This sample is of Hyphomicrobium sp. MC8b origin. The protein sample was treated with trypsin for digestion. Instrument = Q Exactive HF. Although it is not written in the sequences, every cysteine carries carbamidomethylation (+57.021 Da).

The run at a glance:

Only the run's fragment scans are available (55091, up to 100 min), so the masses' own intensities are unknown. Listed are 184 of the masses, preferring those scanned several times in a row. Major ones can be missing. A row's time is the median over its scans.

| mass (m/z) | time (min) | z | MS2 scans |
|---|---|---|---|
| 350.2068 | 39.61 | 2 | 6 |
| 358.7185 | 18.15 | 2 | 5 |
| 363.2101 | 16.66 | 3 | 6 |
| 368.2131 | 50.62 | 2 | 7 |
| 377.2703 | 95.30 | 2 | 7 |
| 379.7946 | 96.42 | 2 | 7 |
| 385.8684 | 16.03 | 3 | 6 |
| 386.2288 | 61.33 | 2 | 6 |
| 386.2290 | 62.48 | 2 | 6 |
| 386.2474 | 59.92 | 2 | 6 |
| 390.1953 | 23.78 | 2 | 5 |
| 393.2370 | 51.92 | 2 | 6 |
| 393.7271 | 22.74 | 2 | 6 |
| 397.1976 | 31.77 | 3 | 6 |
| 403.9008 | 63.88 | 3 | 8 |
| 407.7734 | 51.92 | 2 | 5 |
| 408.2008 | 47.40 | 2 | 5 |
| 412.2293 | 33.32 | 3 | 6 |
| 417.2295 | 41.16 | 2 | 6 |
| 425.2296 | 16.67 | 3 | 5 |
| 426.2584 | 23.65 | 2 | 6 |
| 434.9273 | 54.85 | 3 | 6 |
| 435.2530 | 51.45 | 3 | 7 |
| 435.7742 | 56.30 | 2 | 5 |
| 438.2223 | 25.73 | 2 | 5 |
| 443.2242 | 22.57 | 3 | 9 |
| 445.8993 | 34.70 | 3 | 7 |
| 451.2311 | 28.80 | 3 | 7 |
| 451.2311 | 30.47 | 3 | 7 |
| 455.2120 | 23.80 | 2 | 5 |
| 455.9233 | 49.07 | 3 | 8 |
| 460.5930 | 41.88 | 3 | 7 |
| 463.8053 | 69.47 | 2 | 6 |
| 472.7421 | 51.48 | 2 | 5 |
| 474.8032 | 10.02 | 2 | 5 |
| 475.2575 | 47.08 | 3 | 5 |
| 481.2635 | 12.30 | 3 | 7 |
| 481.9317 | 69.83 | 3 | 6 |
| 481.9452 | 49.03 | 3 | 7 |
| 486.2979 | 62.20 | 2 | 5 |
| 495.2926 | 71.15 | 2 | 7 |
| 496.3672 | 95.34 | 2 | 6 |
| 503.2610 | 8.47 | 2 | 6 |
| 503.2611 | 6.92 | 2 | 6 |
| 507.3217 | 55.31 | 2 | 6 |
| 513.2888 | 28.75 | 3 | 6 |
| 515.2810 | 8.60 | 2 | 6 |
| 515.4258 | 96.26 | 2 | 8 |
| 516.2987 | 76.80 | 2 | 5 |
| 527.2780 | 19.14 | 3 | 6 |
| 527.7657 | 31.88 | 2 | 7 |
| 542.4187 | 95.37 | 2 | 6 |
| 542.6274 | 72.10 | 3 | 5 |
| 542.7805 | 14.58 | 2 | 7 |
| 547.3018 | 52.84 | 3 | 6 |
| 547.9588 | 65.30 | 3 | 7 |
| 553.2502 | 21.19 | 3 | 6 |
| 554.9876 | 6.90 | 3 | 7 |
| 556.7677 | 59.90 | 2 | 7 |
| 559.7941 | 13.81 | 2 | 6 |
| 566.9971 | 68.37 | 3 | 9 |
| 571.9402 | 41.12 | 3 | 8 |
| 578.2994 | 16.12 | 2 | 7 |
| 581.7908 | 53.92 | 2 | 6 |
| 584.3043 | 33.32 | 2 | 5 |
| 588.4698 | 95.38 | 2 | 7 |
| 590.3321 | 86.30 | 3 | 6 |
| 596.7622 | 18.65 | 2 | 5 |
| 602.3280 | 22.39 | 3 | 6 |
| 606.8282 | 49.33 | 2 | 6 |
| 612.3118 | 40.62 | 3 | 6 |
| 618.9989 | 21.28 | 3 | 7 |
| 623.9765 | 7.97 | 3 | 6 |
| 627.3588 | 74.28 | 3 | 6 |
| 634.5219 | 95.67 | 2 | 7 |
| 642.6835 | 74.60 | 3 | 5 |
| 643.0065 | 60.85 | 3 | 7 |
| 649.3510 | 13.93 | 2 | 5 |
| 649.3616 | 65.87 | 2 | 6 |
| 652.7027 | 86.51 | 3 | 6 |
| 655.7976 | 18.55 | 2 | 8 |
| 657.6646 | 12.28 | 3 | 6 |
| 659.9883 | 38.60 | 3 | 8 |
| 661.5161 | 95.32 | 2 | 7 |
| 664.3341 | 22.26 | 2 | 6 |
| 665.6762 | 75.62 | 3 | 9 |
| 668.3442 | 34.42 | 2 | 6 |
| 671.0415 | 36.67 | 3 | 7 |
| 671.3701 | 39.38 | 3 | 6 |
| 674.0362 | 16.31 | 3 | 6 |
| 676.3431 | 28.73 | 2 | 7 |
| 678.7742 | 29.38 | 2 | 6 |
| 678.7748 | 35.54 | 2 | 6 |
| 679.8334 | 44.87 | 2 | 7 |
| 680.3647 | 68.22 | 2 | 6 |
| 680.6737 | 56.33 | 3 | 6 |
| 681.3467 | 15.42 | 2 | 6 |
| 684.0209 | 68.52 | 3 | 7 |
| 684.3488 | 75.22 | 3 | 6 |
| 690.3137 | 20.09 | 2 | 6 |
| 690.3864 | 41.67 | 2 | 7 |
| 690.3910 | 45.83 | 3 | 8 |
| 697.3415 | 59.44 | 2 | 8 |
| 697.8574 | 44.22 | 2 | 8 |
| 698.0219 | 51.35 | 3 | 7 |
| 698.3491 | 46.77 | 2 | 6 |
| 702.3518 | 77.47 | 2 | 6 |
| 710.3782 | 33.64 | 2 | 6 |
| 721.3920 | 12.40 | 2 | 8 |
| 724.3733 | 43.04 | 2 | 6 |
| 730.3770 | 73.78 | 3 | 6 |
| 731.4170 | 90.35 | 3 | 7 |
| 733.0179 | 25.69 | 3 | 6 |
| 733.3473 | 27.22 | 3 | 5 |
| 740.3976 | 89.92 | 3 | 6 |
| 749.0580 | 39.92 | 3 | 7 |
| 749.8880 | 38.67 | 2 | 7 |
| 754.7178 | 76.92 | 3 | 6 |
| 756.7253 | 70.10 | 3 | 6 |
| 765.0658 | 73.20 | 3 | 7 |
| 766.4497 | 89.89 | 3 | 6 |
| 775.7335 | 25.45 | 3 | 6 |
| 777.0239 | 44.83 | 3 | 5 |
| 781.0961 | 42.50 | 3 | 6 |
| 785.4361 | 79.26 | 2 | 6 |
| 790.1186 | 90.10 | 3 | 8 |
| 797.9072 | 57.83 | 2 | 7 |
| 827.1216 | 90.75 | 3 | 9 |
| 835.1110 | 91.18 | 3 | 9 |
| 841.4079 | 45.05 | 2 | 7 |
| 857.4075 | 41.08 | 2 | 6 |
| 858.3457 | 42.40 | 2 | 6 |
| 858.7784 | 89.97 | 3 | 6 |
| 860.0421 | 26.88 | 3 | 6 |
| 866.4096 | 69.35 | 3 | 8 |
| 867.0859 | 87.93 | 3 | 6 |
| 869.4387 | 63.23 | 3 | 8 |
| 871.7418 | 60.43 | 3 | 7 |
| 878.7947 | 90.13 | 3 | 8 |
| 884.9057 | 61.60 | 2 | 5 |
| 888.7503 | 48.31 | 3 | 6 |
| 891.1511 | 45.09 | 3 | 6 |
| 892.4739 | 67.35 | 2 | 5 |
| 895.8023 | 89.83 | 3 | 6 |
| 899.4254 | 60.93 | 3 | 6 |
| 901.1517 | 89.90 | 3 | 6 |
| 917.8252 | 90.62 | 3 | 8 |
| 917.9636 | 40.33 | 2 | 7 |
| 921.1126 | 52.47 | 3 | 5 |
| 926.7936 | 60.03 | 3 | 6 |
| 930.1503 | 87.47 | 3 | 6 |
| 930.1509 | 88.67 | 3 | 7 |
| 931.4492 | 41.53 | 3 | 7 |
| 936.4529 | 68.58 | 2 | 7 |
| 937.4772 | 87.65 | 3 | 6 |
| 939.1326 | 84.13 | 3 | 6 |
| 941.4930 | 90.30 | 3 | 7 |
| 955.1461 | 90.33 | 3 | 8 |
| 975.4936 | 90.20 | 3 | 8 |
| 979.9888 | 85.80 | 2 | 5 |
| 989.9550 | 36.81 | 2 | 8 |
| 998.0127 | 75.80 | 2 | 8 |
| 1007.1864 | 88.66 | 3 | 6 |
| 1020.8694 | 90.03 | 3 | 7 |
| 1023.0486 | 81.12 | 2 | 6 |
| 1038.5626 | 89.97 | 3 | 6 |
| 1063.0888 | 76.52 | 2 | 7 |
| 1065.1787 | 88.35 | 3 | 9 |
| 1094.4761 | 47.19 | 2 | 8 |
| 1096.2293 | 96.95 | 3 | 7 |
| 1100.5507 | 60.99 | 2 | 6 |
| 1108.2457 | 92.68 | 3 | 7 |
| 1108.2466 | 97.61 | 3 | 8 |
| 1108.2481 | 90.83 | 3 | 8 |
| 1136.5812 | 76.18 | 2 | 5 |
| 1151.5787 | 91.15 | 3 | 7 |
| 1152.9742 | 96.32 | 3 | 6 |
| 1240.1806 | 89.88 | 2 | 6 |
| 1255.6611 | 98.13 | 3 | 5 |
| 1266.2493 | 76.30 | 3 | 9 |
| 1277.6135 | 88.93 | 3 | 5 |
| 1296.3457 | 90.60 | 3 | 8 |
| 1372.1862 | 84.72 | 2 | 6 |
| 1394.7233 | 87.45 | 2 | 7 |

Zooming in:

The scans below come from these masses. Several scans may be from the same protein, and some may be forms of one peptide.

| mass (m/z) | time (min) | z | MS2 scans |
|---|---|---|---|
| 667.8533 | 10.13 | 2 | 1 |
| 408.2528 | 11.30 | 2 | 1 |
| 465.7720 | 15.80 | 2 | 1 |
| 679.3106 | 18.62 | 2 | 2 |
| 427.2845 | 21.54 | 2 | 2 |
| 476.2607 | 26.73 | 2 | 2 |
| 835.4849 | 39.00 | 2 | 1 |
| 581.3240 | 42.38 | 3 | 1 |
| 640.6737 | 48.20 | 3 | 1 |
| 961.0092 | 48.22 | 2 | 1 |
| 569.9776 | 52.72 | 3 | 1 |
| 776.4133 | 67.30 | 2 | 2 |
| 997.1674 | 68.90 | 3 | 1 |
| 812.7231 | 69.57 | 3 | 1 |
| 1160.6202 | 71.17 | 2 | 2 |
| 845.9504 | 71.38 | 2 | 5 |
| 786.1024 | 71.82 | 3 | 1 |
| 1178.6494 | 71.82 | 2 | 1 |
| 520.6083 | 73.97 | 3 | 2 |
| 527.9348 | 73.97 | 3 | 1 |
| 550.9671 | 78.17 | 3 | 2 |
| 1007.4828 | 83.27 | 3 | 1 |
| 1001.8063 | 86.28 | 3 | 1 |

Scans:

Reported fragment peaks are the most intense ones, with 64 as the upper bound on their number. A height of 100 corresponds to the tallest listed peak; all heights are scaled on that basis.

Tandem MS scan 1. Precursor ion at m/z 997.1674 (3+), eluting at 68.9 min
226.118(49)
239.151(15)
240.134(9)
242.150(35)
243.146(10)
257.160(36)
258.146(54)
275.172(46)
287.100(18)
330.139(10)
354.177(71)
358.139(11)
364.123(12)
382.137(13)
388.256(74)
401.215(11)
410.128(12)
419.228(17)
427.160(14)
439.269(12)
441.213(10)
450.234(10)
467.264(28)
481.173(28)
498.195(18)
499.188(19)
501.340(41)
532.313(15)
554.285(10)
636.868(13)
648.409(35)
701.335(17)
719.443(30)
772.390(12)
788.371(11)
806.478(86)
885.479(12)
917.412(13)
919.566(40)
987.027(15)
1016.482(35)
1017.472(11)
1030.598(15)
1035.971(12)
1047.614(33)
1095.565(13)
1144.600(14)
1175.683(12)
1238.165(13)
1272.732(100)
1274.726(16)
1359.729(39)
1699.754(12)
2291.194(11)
Interpreted peaks: 226.118 is int. PQ | 242.150 is int. QI | 257.160 is y2-H2O | 258.146 is y2-NH3 | 275.172 is y2 | 287.100 is int. NGD | 330.139 is b4 | 354.177 is int. PQQ | 358.139 is int. NGDA | 388.256 is y3 | 419.228 is int. ISAF | 427.160 is b5-H2O | 441.213 is int. SPQQ | 467.264 is int. PQQI | 498.195 is b6-H2O | 499.188 is b6-NH3 | 501.340 is y4 | 636.868 is y11^2 | 648.409 is y5 | 719.443 is y6 | 806.478 is y7 | 919.566 is y8 | 987.027 is y17^2 | 1030.598 is y9-NH3 | 1035.971 is b19^2 | 1047.614 is y9 | 1144.600 is y20^2 | 1175.683 is y10 | 1272.732 is y11 | 1699.754 is b16-H2O
Proposed peptides:
* GTNGDAWVESHGKQYSPQQISAFILQK: very strong, 99%

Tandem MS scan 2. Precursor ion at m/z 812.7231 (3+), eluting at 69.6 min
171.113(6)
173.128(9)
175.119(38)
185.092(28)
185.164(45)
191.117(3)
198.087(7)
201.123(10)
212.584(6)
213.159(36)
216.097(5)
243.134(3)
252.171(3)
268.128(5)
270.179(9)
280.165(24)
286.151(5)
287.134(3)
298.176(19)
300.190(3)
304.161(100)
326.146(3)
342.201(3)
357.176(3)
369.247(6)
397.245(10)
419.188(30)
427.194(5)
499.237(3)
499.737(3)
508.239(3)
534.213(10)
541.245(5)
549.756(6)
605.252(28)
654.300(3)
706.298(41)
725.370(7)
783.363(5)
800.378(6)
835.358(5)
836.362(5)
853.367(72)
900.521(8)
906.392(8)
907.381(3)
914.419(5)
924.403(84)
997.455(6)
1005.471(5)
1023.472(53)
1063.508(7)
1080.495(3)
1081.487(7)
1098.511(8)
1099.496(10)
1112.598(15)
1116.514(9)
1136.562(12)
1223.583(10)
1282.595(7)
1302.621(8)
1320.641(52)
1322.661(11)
Interpreted peaks: 171.113 is int. VA | 173.128 is int. SI-CO | 175.119 is y1 | 185.092 is int. PS | 185.164 is a2 | 198.087 is int. NT-H2O | 201.123 is int. SI | 213.159 is b2 | 216.097 is int. NT | 243.134 is int. LE | 280.165 is int. PSI-H2O | 286.151 is y2-H2O | 287.134 is y2-NH3 | 298.176 is int. PSI | 300.190 is int. SIV | 304.161 is y2 | 342.201 is b3 | 357.176 is int. LEN | 397.245 is int. PSIV | 419.188 is y3 | 534.213 is y4 | 605.252 is y5 | 706.298 is y6 | 800.378 is b8 | 835.358 is y7-H2O | 836.362 is y7-H2O M+1 | 853.367 is y7 | 906.392 is y8-H2O | 907.381 is y8-NH3 | 914.419 is b9 | 924.403 is y8 | 997.455 is b10-H2O | 1005.471 is y9-H2O | 1023.472 is y9 | 1098.511 is b11-H2O | 1099.496 is b11-NH3 | 1116.514 is b11 | 1136.562 is y10 | 1223.583 is y11 | 1282.595 is b13-H2O | 1302.621 is y12-H2O | 1320.641 is y12
Proposed peptides:
* VLENSEGANTTPSIVAFTADDER: very strong, 99%

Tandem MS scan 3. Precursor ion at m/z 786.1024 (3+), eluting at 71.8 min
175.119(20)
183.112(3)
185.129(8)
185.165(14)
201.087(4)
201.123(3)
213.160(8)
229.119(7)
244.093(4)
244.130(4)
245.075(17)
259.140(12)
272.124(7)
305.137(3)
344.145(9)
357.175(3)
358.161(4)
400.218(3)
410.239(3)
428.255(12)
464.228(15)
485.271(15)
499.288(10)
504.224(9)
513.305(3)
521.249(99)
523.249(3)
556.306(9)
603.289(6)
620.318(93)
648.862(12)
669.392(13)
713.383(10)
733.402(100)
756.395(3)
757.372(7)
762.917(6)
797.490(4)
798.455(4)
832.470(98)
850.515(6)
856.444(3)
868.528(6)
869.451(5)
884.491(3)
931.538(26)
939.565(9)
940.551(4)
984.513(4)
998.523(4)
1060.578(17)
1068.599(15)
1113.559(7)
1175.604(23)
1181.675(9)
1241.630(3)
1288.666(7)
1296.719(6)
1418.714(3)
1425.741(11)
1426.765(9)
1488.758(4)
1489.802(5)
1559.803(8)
Interpreted peaks: 175.119 is y1 | 185.129 is b2 | 185.165 is int. VL-CO | 201.087 is int. AE | 201.123 is int. ID-CO | 213.160 is int. VL | 229.119 is int. ID | 244.093 is int. DAG | 244.130 is int. KD | 245.075 is int. DE | 259.140 is y2-NH3 | 272.124 is int. AAE | 344.145 is int. DEV | 357.175 is int. DAGL | 358.161 is int. EID | 400.218 is int. KAAE | 410.239 is b4-H2O | 428.255 is b4 | 464.228 is y4 | 499.288 is b5 | 504.224 is y5-NH3 | 521.249 is y5 | 556.306 is b6 | 603.289 is y6-NH3 | 620.318 is y6 | 648.862 is b13^2 | 669.392 is b7 | 713.383 is b14^2 | 733.402 is y7 | 762.917 is b15^2 | 797.490 is b8 | 832.470 is y8 | 850.515 is b9-H2O | 868.528 is b9 | 931.538 is y9 | 939.565 is b10 | 1060.578 is y10 | 1068.599 is b11 | 1175.604 is y11 | 1181.675 is b12 | 1296.719 is b13 | 1425.741 is b14 | 1488.758 is y14 | 1559.803 is y15
Proposed peptides:
* ALKDAGLKAAEIDEVVLVGGMTR: very strong, 99%

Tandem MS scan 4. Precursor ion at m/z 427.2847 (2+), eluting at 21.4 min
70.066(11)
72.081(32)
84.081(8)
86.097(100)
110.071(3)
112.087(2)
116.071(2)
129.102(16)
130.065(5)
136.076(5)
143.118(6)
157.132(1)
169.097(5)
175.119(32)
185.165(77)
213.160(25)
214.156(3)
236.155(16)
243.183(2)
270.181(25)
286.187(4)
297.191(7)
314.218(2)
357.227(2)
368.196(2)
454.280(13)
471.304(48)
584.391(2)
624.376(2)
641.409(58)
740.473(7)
Interpreted peaks: 70.066 is immonium P | 72.081 is immonium V | 84.081 is immonium K-NH3 | 86.097 is immonium L/I | 112.087 is immonium R-NH3 | 169.097 is int. PA | 175.119 is y1 | 185.165 is a2 | 213.160 is b2 | 236.155 is y4^2 | 270.181 is b3 | 286.187 is y2-NH3 | 297.191 is int. PAK | 357.227 is y3-NH3 | 454.280 is y4-NH3 | 471.304 is y4 | 584.391 is y5 | 624.376 is y6-NH3 | 641.409 is y6 | 740.473 is y7
Proposed peptides:
* LVGLPAKR: very strong, 99%

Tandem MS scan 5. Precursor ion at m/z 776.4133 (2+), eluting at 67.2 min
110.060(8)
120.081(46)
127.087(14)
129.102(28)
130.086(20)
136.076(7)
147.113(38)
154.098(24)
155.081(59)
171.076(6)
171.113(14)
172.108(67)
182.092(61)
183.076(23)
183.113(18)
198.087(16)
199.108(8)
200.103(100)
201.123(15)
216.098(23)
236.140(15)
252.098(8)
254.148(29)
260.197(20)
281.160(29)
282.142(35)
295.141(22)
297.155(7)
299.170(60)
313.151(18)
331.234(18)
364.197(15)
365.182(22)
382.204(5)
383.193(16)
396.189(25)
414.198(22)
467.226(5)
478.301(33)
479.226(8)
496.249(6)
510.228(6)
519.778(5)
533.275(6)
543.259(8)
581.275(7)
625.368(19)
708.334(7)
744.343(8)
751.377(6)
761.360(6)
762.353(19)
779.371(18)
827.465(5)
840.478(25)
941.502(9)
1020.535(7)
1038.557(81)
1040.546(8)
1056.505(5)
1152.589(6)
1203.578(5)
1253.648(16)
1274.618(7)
Interpreted peaks: 120.081 is immonium F | 129.102 is y1-H2O | 130.086 is y1-NH3 | 147.113 is y1 | 171.113 is int. AV | 172.108 is a2 | 182.092 is b2-H2O | 183.076 is b2-NH3 | 183.113 is int. VT-H2O | 198.087 is int. TN-H2O | 199.108 is int. PT | 200.103 is b2 | 201.123 is int. VT | 216.098 is int. TN | 260.197 is y2 | 281.160 is b3-H2O | 282.142 is b3-NH3 | 295.141 is int. FF | 299.170 is b3 | 313.151 is int. TNP | 331.234 is y3 | 382.204 is b4-H2O | 383.193 is b4-NH3 | 396.189 is int. TFF | 414.198 is int. TNPT | 467.226 is int. TFFA | 478.301 is y4 | 496.249 is b5-H2O | 519.778 is y9^2 | 625.368 is y5 | 708.334 is int. PTNTFF | 941.502 is y8 | 1020.535 is y9-H2O | 1038.557 is y9 | 1056.505 is b10-H2O | 1152.589 is y10 | 1203.578 is b11-H2O | 1253.648 is y11 | 1274.618 is b12-H2O
Proposed peptides:
* QAVTNPTNTFFAIK: very strong, 99%

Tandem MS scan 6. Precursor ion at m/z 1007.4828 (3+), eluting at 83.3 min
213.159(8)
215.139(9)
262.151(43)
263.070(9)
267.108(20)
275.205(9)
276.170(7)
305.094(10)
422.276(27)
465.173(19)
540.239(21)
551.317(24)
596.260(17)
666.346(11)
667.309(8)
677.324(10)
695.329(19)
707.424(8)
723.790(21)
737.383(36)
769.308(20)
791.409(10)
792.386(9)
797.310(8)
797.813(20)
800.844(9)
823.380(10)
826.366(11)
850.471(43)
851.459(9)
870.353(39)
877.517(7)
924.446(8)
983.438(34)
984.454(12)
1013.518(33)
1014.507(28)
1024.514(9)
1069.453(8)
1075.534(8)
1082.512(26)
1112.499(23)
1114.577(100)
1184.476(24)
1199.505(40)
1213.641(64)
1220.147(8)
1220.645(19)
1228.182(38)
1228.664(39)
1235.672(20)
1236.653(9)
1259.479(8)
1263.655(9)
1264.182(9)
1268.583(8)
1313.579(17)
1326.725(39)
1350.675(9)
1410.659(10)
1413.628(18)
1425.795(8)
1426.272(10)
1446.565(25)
Interpreted peaks: 275.205 is y2 | 422.276 is y3 | 551.317 is y4 | 666.346 is y5 | 723.790 is b14^2 | 737.383 is y6 | 797.310 is b15^2 | 797.813 is b15^2 M+1 | 826.366 is b8 | 850.471 is y7 | 1013.518 is y8 | 1069.453 is b11 | 1184.476 is b12 | 1425.795 is y12 | 1446.565 is b14
Proposed peptides:
* STNGDTHLGGEDFDM[Oxidation]LLVSYLADEFKK at M+2: strong, 85%

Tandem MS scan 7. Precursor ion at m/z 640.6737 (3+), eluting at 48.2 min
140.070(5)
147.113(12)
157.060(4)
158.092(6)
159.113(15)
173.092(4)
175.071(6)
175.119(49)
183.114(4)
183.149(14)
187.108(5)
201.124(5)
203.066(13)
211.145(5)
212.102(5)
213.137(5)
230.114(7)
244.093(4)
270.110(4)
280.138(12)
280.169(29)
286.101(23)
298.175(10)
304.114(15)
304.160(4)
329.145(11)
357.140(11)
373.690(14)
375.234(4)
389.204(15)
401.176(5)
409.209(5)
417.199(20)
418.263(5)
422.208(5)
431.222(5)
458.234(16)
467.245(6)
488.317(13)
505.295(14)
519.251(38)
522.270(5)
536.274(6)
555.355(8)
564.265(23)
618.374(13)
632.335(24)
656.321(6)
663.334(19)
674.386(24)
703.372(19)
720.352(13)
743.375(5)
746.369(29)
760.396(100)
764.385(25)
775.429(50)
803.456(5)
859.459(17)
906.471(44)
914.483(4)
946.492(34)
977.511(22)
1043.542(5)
Interpreted peaks: 158.092 is y1-NH3 | 159.113 is int. SV-CO | 175.119 is y1 | 183.114 is int. VT-H2O | 183.149 is int. PL-CO | 187.108 is int. SV | 201.124 is int. VT | 211.145 is int. PL | 244.093 is int. NE | 280.138 is b3 | 298.175 is int. VTP | 304.160 is y2 | 373.690 is b7-H2O^2 | 389.204 is a4 | 401.176 is y3-NH3 | 417.199 is b4 | 431.222 is b8^2 | 519.251 is y4 | 522.270 is b10-H2O^2 | 536.274 is a5 | 564.265 is b5 | 632.335 is y5 | 663.334 is b6 | 703.372 is y6 | 743.375 is y7-NH3 | 746.369 is b7-H2O | 760.396 is y7 | 764.385 is b7 | 859.459 is y8 | 946.492 is y9 | 1043.542 is b10-H2O
Proposed peptides:
* AAHHFVTPLSVGALTNER: very strong, 99%

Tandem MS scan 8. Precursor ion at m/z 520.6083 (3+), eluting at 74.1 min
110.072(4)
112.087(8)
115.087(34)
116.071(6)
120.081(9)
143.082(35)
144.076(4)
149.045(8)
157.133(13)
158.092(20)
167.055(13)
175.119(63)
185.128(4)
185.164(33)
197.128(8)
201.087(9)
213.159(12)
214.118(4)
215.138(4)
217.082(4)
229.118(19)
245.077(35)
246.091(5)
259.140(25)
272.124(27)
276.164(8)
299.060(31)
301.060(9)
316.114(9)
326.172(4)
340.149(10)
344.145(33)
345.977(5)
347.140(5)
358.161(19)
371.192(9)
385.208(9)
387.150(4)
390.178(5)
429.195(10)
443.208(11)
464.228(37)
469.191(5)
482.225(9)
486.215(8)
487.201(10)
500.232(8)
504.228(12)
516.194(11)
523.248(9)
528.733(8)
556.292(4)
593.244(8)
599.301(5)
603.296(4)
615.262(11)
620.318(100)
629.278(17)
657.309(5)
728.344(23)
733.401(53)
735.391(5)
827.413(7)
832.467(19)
Against scan 3, this peptide measures about 796.48 Da lighter. The peaks in common include scan 3's y1, y4, y6, y7 and y8. Shifted by that mass: scan 3's b10 to 143.082 (b2 here), b11 to 272.124 (b3 here), b13 to 500.232 (b5 here).
Interpreted peaks: 112.087 is immonium R-NH3 | 115.087 is a2 | 143.082 is b2 | 158.092 is y1-NH3 | 175.119 is y1 | 185.164 is int. VL-CO | 201.087 is int. AE | 213.159 is int. VL | 214.118 is int. VGG | 217.082 is int. DE-CO | 229.118 is int. ID | 245.077 is int. DE | 246.091 is int. GGM | 259.140 is y2-NH3 | 272.124 is b3 | 276.164 is y2 | 340.149 is int. EID-H2O | 344.145 is int. DEV | 347.140 is int. GGMT | 358.161 is int. EID | 385.208 is b4 | 390.178 is y3-NH3 | 429.195 is int. AEID | 464.228 is y4 | 482.225 is b5-H2O | 487.201 is int. EIDE | 500.232 is b5 | 504.228 is y5-NH3 | 603.296 is y6-NH3 | 620.318 is y6 | 629.278 is b6 | 728.344 is b7 | 733.401 is y7 | 827.413 is b8 | 832.467 is y8
Proposed peptides:
* AAEIDEVVLVGGMTR: very strong, 99%

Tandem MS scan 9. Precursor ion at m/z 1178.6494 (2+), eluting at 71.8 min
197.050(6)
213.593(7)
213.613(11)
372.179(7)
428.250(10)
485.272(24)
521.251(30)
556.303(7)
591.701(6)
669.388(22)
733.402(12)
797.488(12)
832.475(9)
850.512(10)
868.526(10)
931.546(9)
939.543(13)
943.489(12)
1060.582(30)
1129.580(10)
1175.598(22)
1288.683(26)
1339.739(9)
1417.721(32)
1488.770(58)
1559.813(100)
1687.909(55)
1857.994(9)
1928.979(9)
Same neutral mass as scan 3, at another charge and at about the same time. Shared peaks include scan 3's y5, y7, y8, y9, y10, y11, y14 and y15.
Interpreted peaks: 428.250 is b4 | 521.251 is y5 | 556.303 is b6 | 669.388 is b7 | 733.402 is y7 | 797.488 is b8 | 832.475 is y8 | 850.512 is b9-H2O | 868.526 is b9 | 931.546 is y9 | 1060.582 is y10 | 1175.598 is y11 | 1288.683 is y12 | 1417.721 is y13 | 1488.770 is y14 | 1559.813 is y15 | 1687.909 is y16 | 1857.994 is y18
Proposed peptides:
* ALKDAGLKAAEIDEVVLVGGMTR: very strong, 99%

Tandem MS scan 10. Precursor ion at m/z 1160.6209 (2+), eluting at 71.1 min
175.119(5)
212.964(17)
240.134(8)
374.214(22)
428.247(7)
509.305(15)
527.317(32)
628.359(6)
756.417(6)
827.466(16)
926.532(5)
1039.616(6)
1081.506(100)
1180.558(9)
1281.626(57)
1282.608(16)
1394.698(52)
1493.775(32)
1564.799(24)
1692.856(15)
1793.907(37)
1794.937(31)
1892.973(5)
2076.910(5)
Interpreted peaks: 175.119 is y1 | 374.214 is y3 | 428.247 is b4 | 509.305 is b5-H2O | 527.317 is b5 | 628.359 is b6 | 756.417 is b7 | 827.466 is b8 | 926.532 is b9 | 1039.616 is b10 | 1081.506 is y9 | 1180.558 is y10 | 1281.626 is y11 | 1394.698 is y12 | 1493.775 is y13 | 1564.799 is y14 | 1692.856 is y15 | 1793.907 is y16 | 1892.973 is y17
Proposed peptides:
* LGEKVTQAVITVPAYFNDAQR: very strong, 99%

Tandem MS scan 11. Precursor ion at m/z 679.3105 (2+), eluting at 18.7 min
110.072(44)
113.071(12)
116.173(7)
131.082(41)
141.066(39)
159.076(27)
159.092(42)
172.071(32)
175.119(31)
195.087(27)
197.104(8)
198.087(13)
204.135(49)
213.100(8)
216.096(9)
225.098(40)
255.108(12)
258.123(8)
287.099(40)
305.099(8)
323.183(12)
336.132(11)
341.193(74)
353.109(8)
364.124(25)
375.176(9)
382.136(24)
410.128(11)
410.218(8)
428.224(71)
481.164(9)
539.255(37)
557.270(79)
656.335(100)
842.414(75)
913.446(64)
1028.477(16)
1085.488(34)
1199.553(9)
Interpreted peaks: 110.072 is immonium H | 131.082 is a2 | 141.066 is b2-H2O | 159.076 is b2 | 159.092 is immonium W | 172.071 is int. NG | 195.087 is int. HG | 197.104 is int. SH-CO | 198.087 is int. TN-H2O | 204.135 is y2 | 216.096 is int. TN | 225.098 is int. SH | 255.108 is b3-H2O | 258.123 is int. AW | 287.099 is int. NGD | 323.183 is y3-H2O | 341.193 is y3 | 410.218 is y4-H2O | 428.224 is y4 | 539.255 is y5-H2O | 557.270 is y5 | 656.335 is y6 | 842.414 is y7 | 913.446 is y8 | 1028.477 is y9 | 1085.488 is y10 | 1199.553 is y11
Proposed peptides:
* GTNGDAWVESHGK: very strong, 99%

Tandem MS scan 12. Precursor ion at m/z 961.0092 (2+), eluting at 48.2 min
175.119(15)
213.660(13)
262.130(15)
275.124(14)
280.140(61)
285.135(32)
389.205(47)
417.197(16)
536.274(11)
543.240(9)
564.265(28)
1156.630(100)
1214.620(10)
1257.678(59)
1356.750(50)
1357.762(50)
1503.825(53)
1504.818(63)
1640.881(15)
Interpreted peaks: 175.119 is y1 | 262.130 is b3-H2O | 275.124 is int. HH | 280.140 is b3 | 285.135 is int. HF | 389.205 is a4 | 417.197 is b4 | 536.274 is a5 | 564.265 is b5 | 1156.630 is y11 | 1257.678 is y12 | 1356.750 is y13 | 1357.762 is y13 M+1 | 1503.825 is y14 | 1504.818 is y14 M+1 | 1640.881 is y15
Proposed peptides:
* AAHHFVTPLSVGALTNER at M+1: strong, 90%

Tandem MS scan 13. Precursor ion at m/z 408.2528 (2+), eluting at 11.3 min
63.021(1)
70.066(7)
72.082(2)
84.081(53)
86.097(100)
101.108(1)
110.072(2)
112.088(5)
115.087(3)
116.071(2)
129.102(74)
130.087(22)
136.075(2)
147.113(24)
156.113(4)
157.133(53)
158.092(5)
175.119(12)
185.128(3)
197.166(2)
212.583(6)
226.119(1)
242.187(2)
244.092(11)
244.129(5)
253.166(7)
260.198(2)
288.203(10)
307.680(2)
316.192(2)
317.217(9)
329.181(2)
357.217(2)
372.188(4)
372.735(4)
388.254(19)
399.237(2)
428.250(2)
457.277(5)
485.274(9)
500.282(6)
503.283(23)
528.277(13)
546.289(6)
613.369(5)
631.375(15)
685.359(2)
Interpreted peaks: 84.081 is immonium K-NH3 | 86.097 is immonium L/I | 101.108 is immonium K | 129.102 is y1-H2O | 130.087 is y1-NH3 | 147.113 is y1 | 157.133 is a2 | 185.128 is b2 | 242.187 is y2-H2O | 244.092 is int. DAG | 244.129 is int. KD | 260.198 is y2 | 307.680 is y6-NH3^2 | 316.192 is y6^2 | 317.217 is y3 | 372.188 is int. KDAG | 372.735 is y7^2 | 388.254 is y4 | 428.250 is b4 | 485.274 is y5-H2O | 503.283 is y5 | 613.369 is y6-H2O | 631.375 is y6
Proposed peptides:
* ALKDAGLK: very strong, 99%

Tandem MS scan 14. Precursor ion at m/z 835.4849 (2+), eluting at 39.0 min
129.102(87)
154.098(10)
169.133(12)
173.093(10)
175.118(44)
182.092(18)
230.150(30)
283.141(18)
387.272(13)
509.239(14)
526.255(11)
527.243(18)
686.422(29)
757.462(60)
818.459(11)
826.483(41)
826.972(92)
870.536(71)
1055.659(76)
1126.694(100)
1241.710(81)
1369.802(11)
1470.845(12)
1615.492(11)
Interpreted peaks: 173.093 is int. AT | 175.118 is y1 | 182.092 is b2-H2O | 230.150 is int. TK | 283.141 is b3-H2O | 387.272 is y3 | 526.255 is b5-H2O | 527.243 is b5-NH3 | 686.422 is y6 | 757.462 is y7 | 826.483 is precursor-H2O^2 | 826.972 is precursor-NH3^2 | 870.536 is y8 | 1055.659 is y10 | 1126.694 is y11 | 1241.710 is y12 | 1369.802 is y13 | 1470.845 is y14
Proposed peptides:
* QATKDAGKIAGLEVLR: very strong, 99%

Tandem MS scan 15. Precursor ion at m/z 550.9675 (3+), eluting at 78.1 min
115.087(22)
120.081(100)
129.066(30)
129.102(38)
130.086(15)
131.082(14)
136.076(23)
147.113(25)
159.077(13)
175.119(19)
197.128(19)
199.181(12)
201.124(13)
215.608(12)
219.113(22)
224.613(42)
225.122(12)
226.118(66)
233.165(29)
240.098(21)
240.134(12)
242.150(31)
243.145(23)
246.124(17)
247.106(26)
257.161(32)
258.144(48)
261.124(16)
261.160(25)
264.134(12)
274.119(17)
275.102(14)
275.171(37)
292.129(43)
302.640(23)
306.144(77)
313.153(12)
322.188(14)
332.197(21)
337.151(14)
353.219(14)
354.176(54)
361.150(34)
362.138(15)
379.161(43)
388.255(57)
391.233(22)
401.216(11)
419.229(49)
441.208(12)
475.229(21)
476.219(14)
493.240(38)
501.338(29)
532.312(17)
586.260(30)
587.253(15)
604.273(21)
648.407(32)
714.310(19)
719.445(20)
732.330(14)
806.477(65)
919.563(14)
Compared with scan 1, the neutral mass is about 1338.60 Da lighter. Recurring here: that scan's y2, y3, y4, y5, y6, y7 and y8.
Interpreted peaks: 120.081 is immonium F | 129.102 is y1-H2O | 130.086 is y1-NH3 | 131.082 is int. SA-CO | 136.076 is immonium Y | 147.113 is y1 | 159.077 is int. SA | 201.124 is int. IS | 219.113 is int. AF | 226.118 is int. PQ | 233.165 is int. FI-CO | 242.150 is int. QI | 257.161 is y2-H2O | 258.144 is y2-NH3 | 261.160 is int. FI | 264.134 is a2 | 274.119 is b2-H2O | 275.102 is b2-NH3 | 275.171 is y2 | 292.129 is b2 | 306.144 is int. SAF | 313.153 is int. SPQ | 332.197 is int. AFI | 354.176 is int. PQQ | 361.150 is b3-H2O | 362.138 is b3-NH3 | 379.161 is b3 | 388.255 is y3 | 419.229 is int. ISAF | 441.208 is int. SPQQ | 501.338 is y4 | 586.260 is b5-H2O | 604.273 is b5 | 648.407 is y5 | 719.445 is y6 | 732.330 is b6 | 806.477 is y7 | 919.563 is y8
Proposed peptides:
* QYSPQQISAFILQK: very strong, 99%

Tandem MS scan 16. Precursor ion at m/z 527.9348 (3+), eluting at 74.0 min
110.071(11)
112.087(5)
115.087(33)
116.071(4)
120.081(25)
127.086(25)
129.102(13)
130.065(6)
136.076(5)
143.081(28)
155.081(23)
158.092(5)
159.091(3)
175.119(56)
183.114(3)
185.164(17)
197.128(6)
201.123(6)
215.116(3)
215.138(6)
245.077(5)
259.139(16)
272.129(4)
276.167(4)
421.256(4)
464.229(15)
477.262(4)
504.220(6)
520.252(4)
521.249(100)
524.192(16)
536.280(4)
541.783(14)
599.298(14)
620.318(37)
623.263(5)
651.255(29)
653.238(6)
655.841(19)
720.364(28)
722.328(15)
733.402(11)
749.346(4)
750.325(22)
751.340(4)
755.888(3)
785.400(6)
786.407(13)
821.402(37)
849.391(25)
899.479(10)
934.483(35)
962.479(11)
Compared with scan 8, the neutral mass is about 21.98 Da heavier. Shared peaks include scan 8's b2, y1, y2, y4, y6 and y7. Shifted by that mass: scan 8's b6 to 651.255, b7 to 750.325, b8 to 849.391.
Interpreted peaks: 112.087 is immonium R-NH3 | 115.087 is a2 | 143.081 is b2 | 158.092 is y1-NH3 | 175.119 is y1 | 259.139 is y2-NH3 | 276.167 is y2 | 464.229 is y4 | 504.220 is y5-NH3 | 521.249 is y5 | 541.783 is y10^2 | 599.298 is y11^2 | 620.318 is y6 | 623.263 is a6 | 651.255 is b6 | 655.841 is y12^2 | 720.364 is y13^2 | 722.328 is a7 | 733.402 is y7 | 750.325 is b7 | 755.888 is y14^2 | 821.402 is a8 | 849.391 is b8 | 934.483 is a9 | 962.479 is b9
Proposed peptides:
* AAEIDEVVLVGGMTR and a sodium ion in place of a proton (+21.982 Da), position not fixed by the fragments: strong, 90%

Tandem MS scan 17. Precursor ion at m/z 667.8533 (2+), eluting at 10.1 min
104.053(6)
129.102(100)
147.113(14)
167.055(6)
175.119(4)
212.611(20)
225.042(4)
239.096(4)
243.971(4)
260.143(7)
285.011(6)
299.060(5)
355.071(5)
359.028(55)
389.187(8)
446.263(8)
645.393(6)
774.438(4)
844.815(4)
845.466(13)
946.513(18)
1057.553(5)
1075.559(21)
Interpreted peaks: 104.053 is immonium M | 129.102 is y1-H2O | 147.113 is y1 | 260.143 is b2 | 389.187 is b3 | 446.263 is y4 | 645.393 is y6 | 774.438 is y7 | 845.466 is y8 | 946.513 is y9 | 1057.553 is y10-H2O | 1075.559 is y10
Proposed peptides:
* MKETAEAKLGEK: very strong, 99%

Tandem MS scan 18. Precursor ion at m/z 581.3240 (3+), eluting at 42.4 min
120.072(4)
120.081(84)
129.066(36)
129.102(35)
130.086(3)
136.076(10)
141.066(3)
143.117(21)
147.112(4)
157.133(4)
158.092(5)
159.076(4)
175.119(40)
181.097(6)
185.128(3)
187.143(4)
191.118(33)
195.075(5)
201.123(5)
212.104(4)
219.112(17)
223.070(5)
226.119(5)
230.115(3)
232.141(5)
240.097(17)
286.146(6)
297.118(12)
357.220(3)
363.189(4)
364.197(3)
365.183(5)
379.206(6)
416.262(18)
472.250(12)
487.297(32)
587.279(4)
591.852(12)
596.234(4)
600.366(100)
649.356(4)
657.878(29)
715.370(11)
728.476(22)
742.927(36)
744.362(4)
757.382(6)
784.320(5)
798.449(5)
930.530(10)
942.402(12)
Interpreted peaks: 157.133 is int. LA-CO | 158.092 is y1-NH3 | 175.119 is y1 | 185.128 is int. LA | 230.115 is a2 | 240.097 is b2-H2O | 286.146 is y2-NH3 | 297.118 is b3-H2O | 416.262 is y3 | 472.250 is int. DLRS | 487.297 is y4 | 591.852 is y10-NH3^2 | 600.366 is y10^2 | 649.356 is y11-NH3^2 | 657.878 is y11^2 | 728.476 is y6 | 742.927 is y13^2 | 798.449 is y14-NH3^2 | 930.530 is y8
Proposed peptides:
* EQGIDLRSDKLALQR: very strong, 99%

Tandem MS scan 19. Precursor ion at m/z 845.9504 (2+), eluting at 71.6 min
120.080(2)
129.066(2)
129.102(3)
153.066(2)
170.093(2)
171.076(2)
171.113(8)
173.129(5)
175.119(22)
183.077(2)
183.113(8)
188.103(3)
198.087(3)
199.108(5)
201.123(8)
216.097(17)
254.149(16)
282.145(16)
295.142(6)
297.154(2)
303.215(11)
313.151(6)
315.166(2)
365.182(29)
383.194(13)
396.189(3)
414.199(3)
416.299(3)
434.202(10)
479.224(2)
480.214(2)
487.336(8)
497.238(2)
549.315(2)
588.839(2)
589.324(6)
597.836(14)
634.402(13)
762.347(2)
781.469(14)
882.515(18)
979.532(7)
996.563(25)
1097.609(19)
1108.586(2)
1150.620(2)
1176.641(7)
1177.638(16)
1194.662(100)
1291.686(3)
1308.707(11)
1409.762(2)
Interpreted peaks: 120.080 is immonium F | 171.113 is int. AV | 173.129 is int. VT-CO | 175.119 is y1 | 183.077 is b2 | 183.113 is int. VT-H2O | 188.103 is int. TN-CO | 198.087 is int. TN-H2O | 199.108 is int. PT | 201.123 is int. VT | 216.097 is int. TN | 254.149 is a3 | 282.145 is b3 | 295.142 is int. FF | 297.154 is int. VTN-H2O | 303.215 is y2 | 313.151 is int. TNP | 315.166 is int. VTN | 365.182 is b4-H2O | 383.194 is b4 | 396.189 is int. TFF | 414.199 is int. TNPT | 416.299 is y3 | 479.224 is b5-H2O | 480.214 is b5-NH3 | 487.336 is y4 | 497.238 is b5 | 549.315 is y9^2 | 589.324 is y10-NH3^2 | 597.836 is y10^2 | 634.402 is y5 | 781.469 is y6 | 882.515 is y7 | 979.532 is y8-NH3 | 996.563 is y8 | 1097.609 is y9 | 1176.641 is y10-H2O | 1177.638 is y10-NH3 | 1194.662 is y10 | 1291.686 is y11-NH3 | 1308.707 is y11 | 1409.762 is y12
Proposed peptides:
* [Gln->pyro-Glu]-QAVTNPTNTFFAIKR: very strong, 99%

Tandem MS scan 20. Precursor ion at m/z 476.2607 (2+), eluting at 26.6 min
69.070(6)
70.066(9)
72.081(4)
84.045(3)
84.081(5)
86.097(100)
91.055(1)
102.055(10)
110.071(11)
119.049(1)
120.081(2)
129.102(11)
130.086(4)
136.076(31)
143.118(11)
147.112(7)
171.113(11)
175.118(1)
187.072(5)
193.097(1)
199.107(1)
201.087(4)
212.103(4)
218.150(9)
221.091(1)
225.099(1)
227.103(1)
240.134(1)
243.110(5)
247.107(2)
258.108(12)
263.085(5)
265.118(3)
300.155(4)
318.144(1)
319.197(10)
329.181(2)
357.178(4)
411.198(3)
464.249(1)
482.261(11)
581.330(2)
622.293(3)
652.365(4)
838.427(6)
Interpreted peaks: 72.081 is immonium V | 84.045 is immonium E-H2O | 84.081 is immonium K-NH3 | 86.097 is immonium L/I | 102.055 is immonium E | 129.102 is y1-H2O | 130.086 is y1-NH3 | 136.076 is immonium Y | 143.118 is a2 | 147.112 is y1 | 171.113 is b2 | 187.072 is int. GE | 201.087 is int. EA | 218.150 is y2 | 247.107 is int. YT-H2O | 258.108 is int. GEA | 265.118 is int. YT | 300.155 is b3 | 319.197 is y3 | 357.178 is int. GEAV | 464.249 is y4-H2O | 482.261 is y4 | 581.330 is y5 | 652.365 is y6 | 838.427 is y8
Proposed peptides:
* IGEAVYTAK: very strong, 99%

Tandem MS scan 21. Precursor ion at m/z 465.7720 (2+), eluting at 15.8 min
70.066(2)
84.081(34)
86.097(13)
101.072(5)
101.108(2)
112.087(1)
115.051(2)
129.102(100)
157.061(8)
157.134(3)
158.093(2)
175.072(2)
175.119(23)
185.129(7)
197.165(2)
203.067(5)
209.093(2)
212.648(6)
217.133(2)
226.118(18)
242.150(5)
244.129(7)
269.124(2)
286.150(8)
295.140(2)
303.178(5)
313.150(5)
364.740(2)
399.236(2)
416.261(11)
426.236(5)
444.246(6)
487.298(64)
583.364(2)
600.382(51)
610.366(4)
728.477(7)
Relative to scan 18, the neutral mass is about 811.42 Da lighter. Recurring here: that scan's y1, y3, y4 and y6.
Interpreted peaks: 84.081 is immonium K-NH3 | 86.097 is immonium L/I | 101.072 is immonium Q | 101.108 is immonium K | 112.087 is immonium R-NH3 | 157.134 is int. LA-CO | 158.093 is y1-NH3 | 175.072 is a2 | 175.119 is y1 | 185.129 is int. LA | 203.067 is b2 | 242.150 is int. LQ | 244.129 is int. DK | 286.150 is y2-NH3 | 303.178 is y2 | 313.150 is b3-H2O | 364.740 is y6^2 | 399.236 is y3-NH3 | 416.261 is y3 | 426.236 is b4-H2O | 444.246 is b4 | 487.298 is y4 | 600.382 is y5 | 728.477 is y6
Proposed peptides:
* SDKLALQR: very strong, 99%

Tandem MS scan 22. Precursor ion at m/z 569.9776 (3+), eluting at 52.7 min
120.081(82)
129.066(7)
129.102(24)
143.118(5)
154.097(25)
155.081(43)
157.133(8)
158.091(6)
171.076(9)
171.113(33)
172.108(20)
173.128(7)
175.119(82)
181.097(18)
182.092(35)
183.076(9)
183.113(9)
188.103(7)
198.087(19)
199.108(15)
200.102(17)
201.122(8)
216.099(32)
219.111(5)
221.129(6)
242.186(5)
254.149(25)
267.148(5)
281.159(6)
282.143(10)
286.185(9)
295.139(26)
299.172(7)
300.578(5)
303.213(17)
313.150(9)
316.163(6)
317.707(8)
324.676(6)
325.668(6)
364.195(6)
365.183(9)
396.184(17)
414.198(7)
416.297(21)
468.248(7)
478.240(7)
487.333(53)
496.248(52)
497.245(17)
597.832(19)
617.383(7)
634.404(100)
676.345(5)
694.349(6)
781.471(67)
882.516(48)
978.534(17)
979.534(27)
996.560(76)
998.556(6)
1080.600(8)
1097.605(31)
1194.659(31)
Relative to scan 19, the neutral mass is about 17.02 Da heavier. Shared peaks include scan 19's y4, y5, y6, y7, y8, y9, y10 and y10^2. Shifted by that mass: that scan's b2 to 200.102, b3 to 299.172.
Interpreted peaks: 120.081 is immonium F | 143.118 is int. AV-CO | 158.091 is y1-NH3 | 171.113 is int. AV | 172.108 is a2 | 173.128 is int. VT-CO | 175.119 is y1 | 181.097 is int. PT-H2O | 182.092 is b2-H2O | 183.076 is b2-NH3 | 183.113 is int. VT-H2O | 188.103 is int. TN-CO | 198.087 is int. TN-H2O | 199.108 is int. PT | 200.102 is b2 | 201.122 is int. VT | 216.099 is int. TN | 219.111 is int. FA | 242.186 is int. IK | 281.159 is b3-H2O | 282.143 is b3-NH3 | 286.185 is y2-NH3 | 295.139 is int. TNP-H2O | 299.172 is b3 | 303.213 is y2 | 313.150 is int. TNP | 317.707 is y5^2 | 414.198 is int. TNPT | 416.297 is y3 | 487.333 is y4 | 496.248 is b5-H2O | 597.832 is y10^2 | 617.383 is y5-NH3 | 634.404 is y5 | 694.349 is b7-H2O | 781.471 is y6 | 882.516 is y7 | 979.534 is y8-NH3 | 996.560 is y8 | 1097.605 is y9 | 1194.659 is y10
Proposed peptides:
* QAVTNPTNTFFAIKR: very strong, 99%

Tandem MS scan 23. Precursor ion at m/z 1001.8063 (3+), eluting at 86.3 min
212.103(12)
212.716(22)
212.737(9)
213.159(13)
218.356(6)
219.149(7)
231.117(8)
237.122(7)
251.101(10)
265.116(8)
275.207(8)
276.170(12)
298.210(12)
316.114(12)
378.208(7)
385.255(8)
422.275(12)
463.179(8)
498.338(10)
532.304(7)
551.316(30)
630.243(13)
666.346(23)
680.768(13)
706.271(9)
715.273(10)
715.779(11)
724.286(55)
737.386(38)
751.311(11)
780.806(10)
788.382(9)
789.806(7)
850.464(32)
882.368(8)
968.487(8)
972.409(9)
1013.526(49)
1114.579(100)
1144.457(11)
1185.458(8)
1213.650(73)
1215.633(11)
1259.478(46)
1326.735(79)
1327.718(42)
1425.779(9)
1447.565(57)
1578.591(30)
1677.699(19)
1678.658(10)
Interpreted peaks: 275.207 is y2 | 316.114 is int. ADE | 422.275 is y3 | 463.179 is int. ADEF | 551.316 is y4 | 666.346 is y5 | 715.273 is b14-H2O^2 | 715.779 is b14-NH3^2 | 724.286 is b14^2 | 737.386 is y6 | 780.806 is b15-H2O^2 | 789.806 is b15^2 | 850.464 is y7 | 1013.526 is y8 | 1185.458 is b12 | 1425.779 is y12 | 1447.565 is b14 | 1578.591 is b15
Proposed peptides:
* STN[Deamidated]GDTHLGGEDFDMLLVSYLADEFKK: moderate, 70%

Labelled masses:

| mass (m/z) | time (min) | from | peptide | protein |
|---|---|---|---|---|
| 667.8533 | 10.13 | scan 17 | MKETAEAKLGEK | dnaK |
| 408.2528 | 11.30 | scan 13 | ALKDAGLK | dnaK |
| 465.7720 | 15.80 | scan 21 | SDKLALQR | dnaK |
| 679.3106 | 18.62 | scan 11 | GTNGDAWVESHGK | a variant or close relative of dnaK |
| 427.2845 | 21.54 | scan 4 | LVGLPAKR | dnaK |
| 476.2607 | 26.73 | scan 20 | IGEAVYTAK | dnaK |
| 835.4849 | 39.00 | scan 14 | QATKDAGKIAGLEVLR | a variant or close relative of dnaK |
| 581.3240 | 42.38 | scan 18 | EQGIDLRSDKLALQR | dnaK |
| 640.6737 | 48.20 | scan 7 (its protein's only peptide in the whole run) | AAHHFVTPLSVGALTNER | coaBC (rests on one peptide) |
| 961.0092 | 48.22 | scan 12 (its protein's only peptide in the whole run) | AAHHFVTPLSVGALTNER at M+1 | coaBC (rests on one peptide) |
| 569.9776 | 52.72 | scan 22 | QAVTNPTNTFFAIKR | dnaK |
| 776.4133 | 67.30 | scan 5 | QAVTNPTNTFFAIK | dnaK |
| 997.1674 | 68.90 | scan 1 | GTNGDAWVESHGKQYSPQQISAFILQK | a variant or close relative of dnaK |
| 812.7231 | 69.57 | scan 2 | VLENSEGANTTPSIVAFTADDER | dnaK |
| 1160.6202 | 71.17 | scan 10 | LGEKVTQAVITVPAYFNDAQR | dnaK |
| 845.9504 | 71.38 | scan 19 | [Gln->pyro-Glu]-QAVTNPTNTFFAIKR | dnaK |
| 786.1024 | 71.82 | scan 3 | ALKDAGLKAAEIDEVVLVGGMTR | dnaK |
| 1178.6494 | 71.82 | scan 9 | ALKDAGLKAAEIDEVVLVGGMTR | dnaK |
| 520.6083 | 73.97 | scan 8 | AAEIDEVVLVGGMTR | dnaK |
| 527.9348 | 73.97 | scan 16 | AAEIDEVVLVGGMTR, carrying a sodium ion in place of a proton (+21.982 Da) at an undetermined site | dnaK |
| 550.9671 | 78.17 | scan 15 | QYSPQQISAFILQK | dnaK |
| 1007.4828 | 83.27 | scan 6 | STNGDTHLGGEDFDM[Oxidation]LLVSYLADEFKK at M+2 | dnaK |
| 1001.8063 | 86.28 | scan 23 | STN[Deamidated]GDTHLGGEDFDMLLVSYLADEFKK (uncertain) | dnaK, if the peptide is right |

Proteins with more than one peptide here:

- Scans 1, 2, 3, 4, 5, 6, 8, 9, 10, 11, 13, 14, 15, 16, 17, 18, 19, 20, 21 and 22: 17 peptides of Chaperone protein DnaK (dnaK, A0A1I7NT71, Hyphomicrobium facile) or of its close relatives. Scan 23 may belong here too.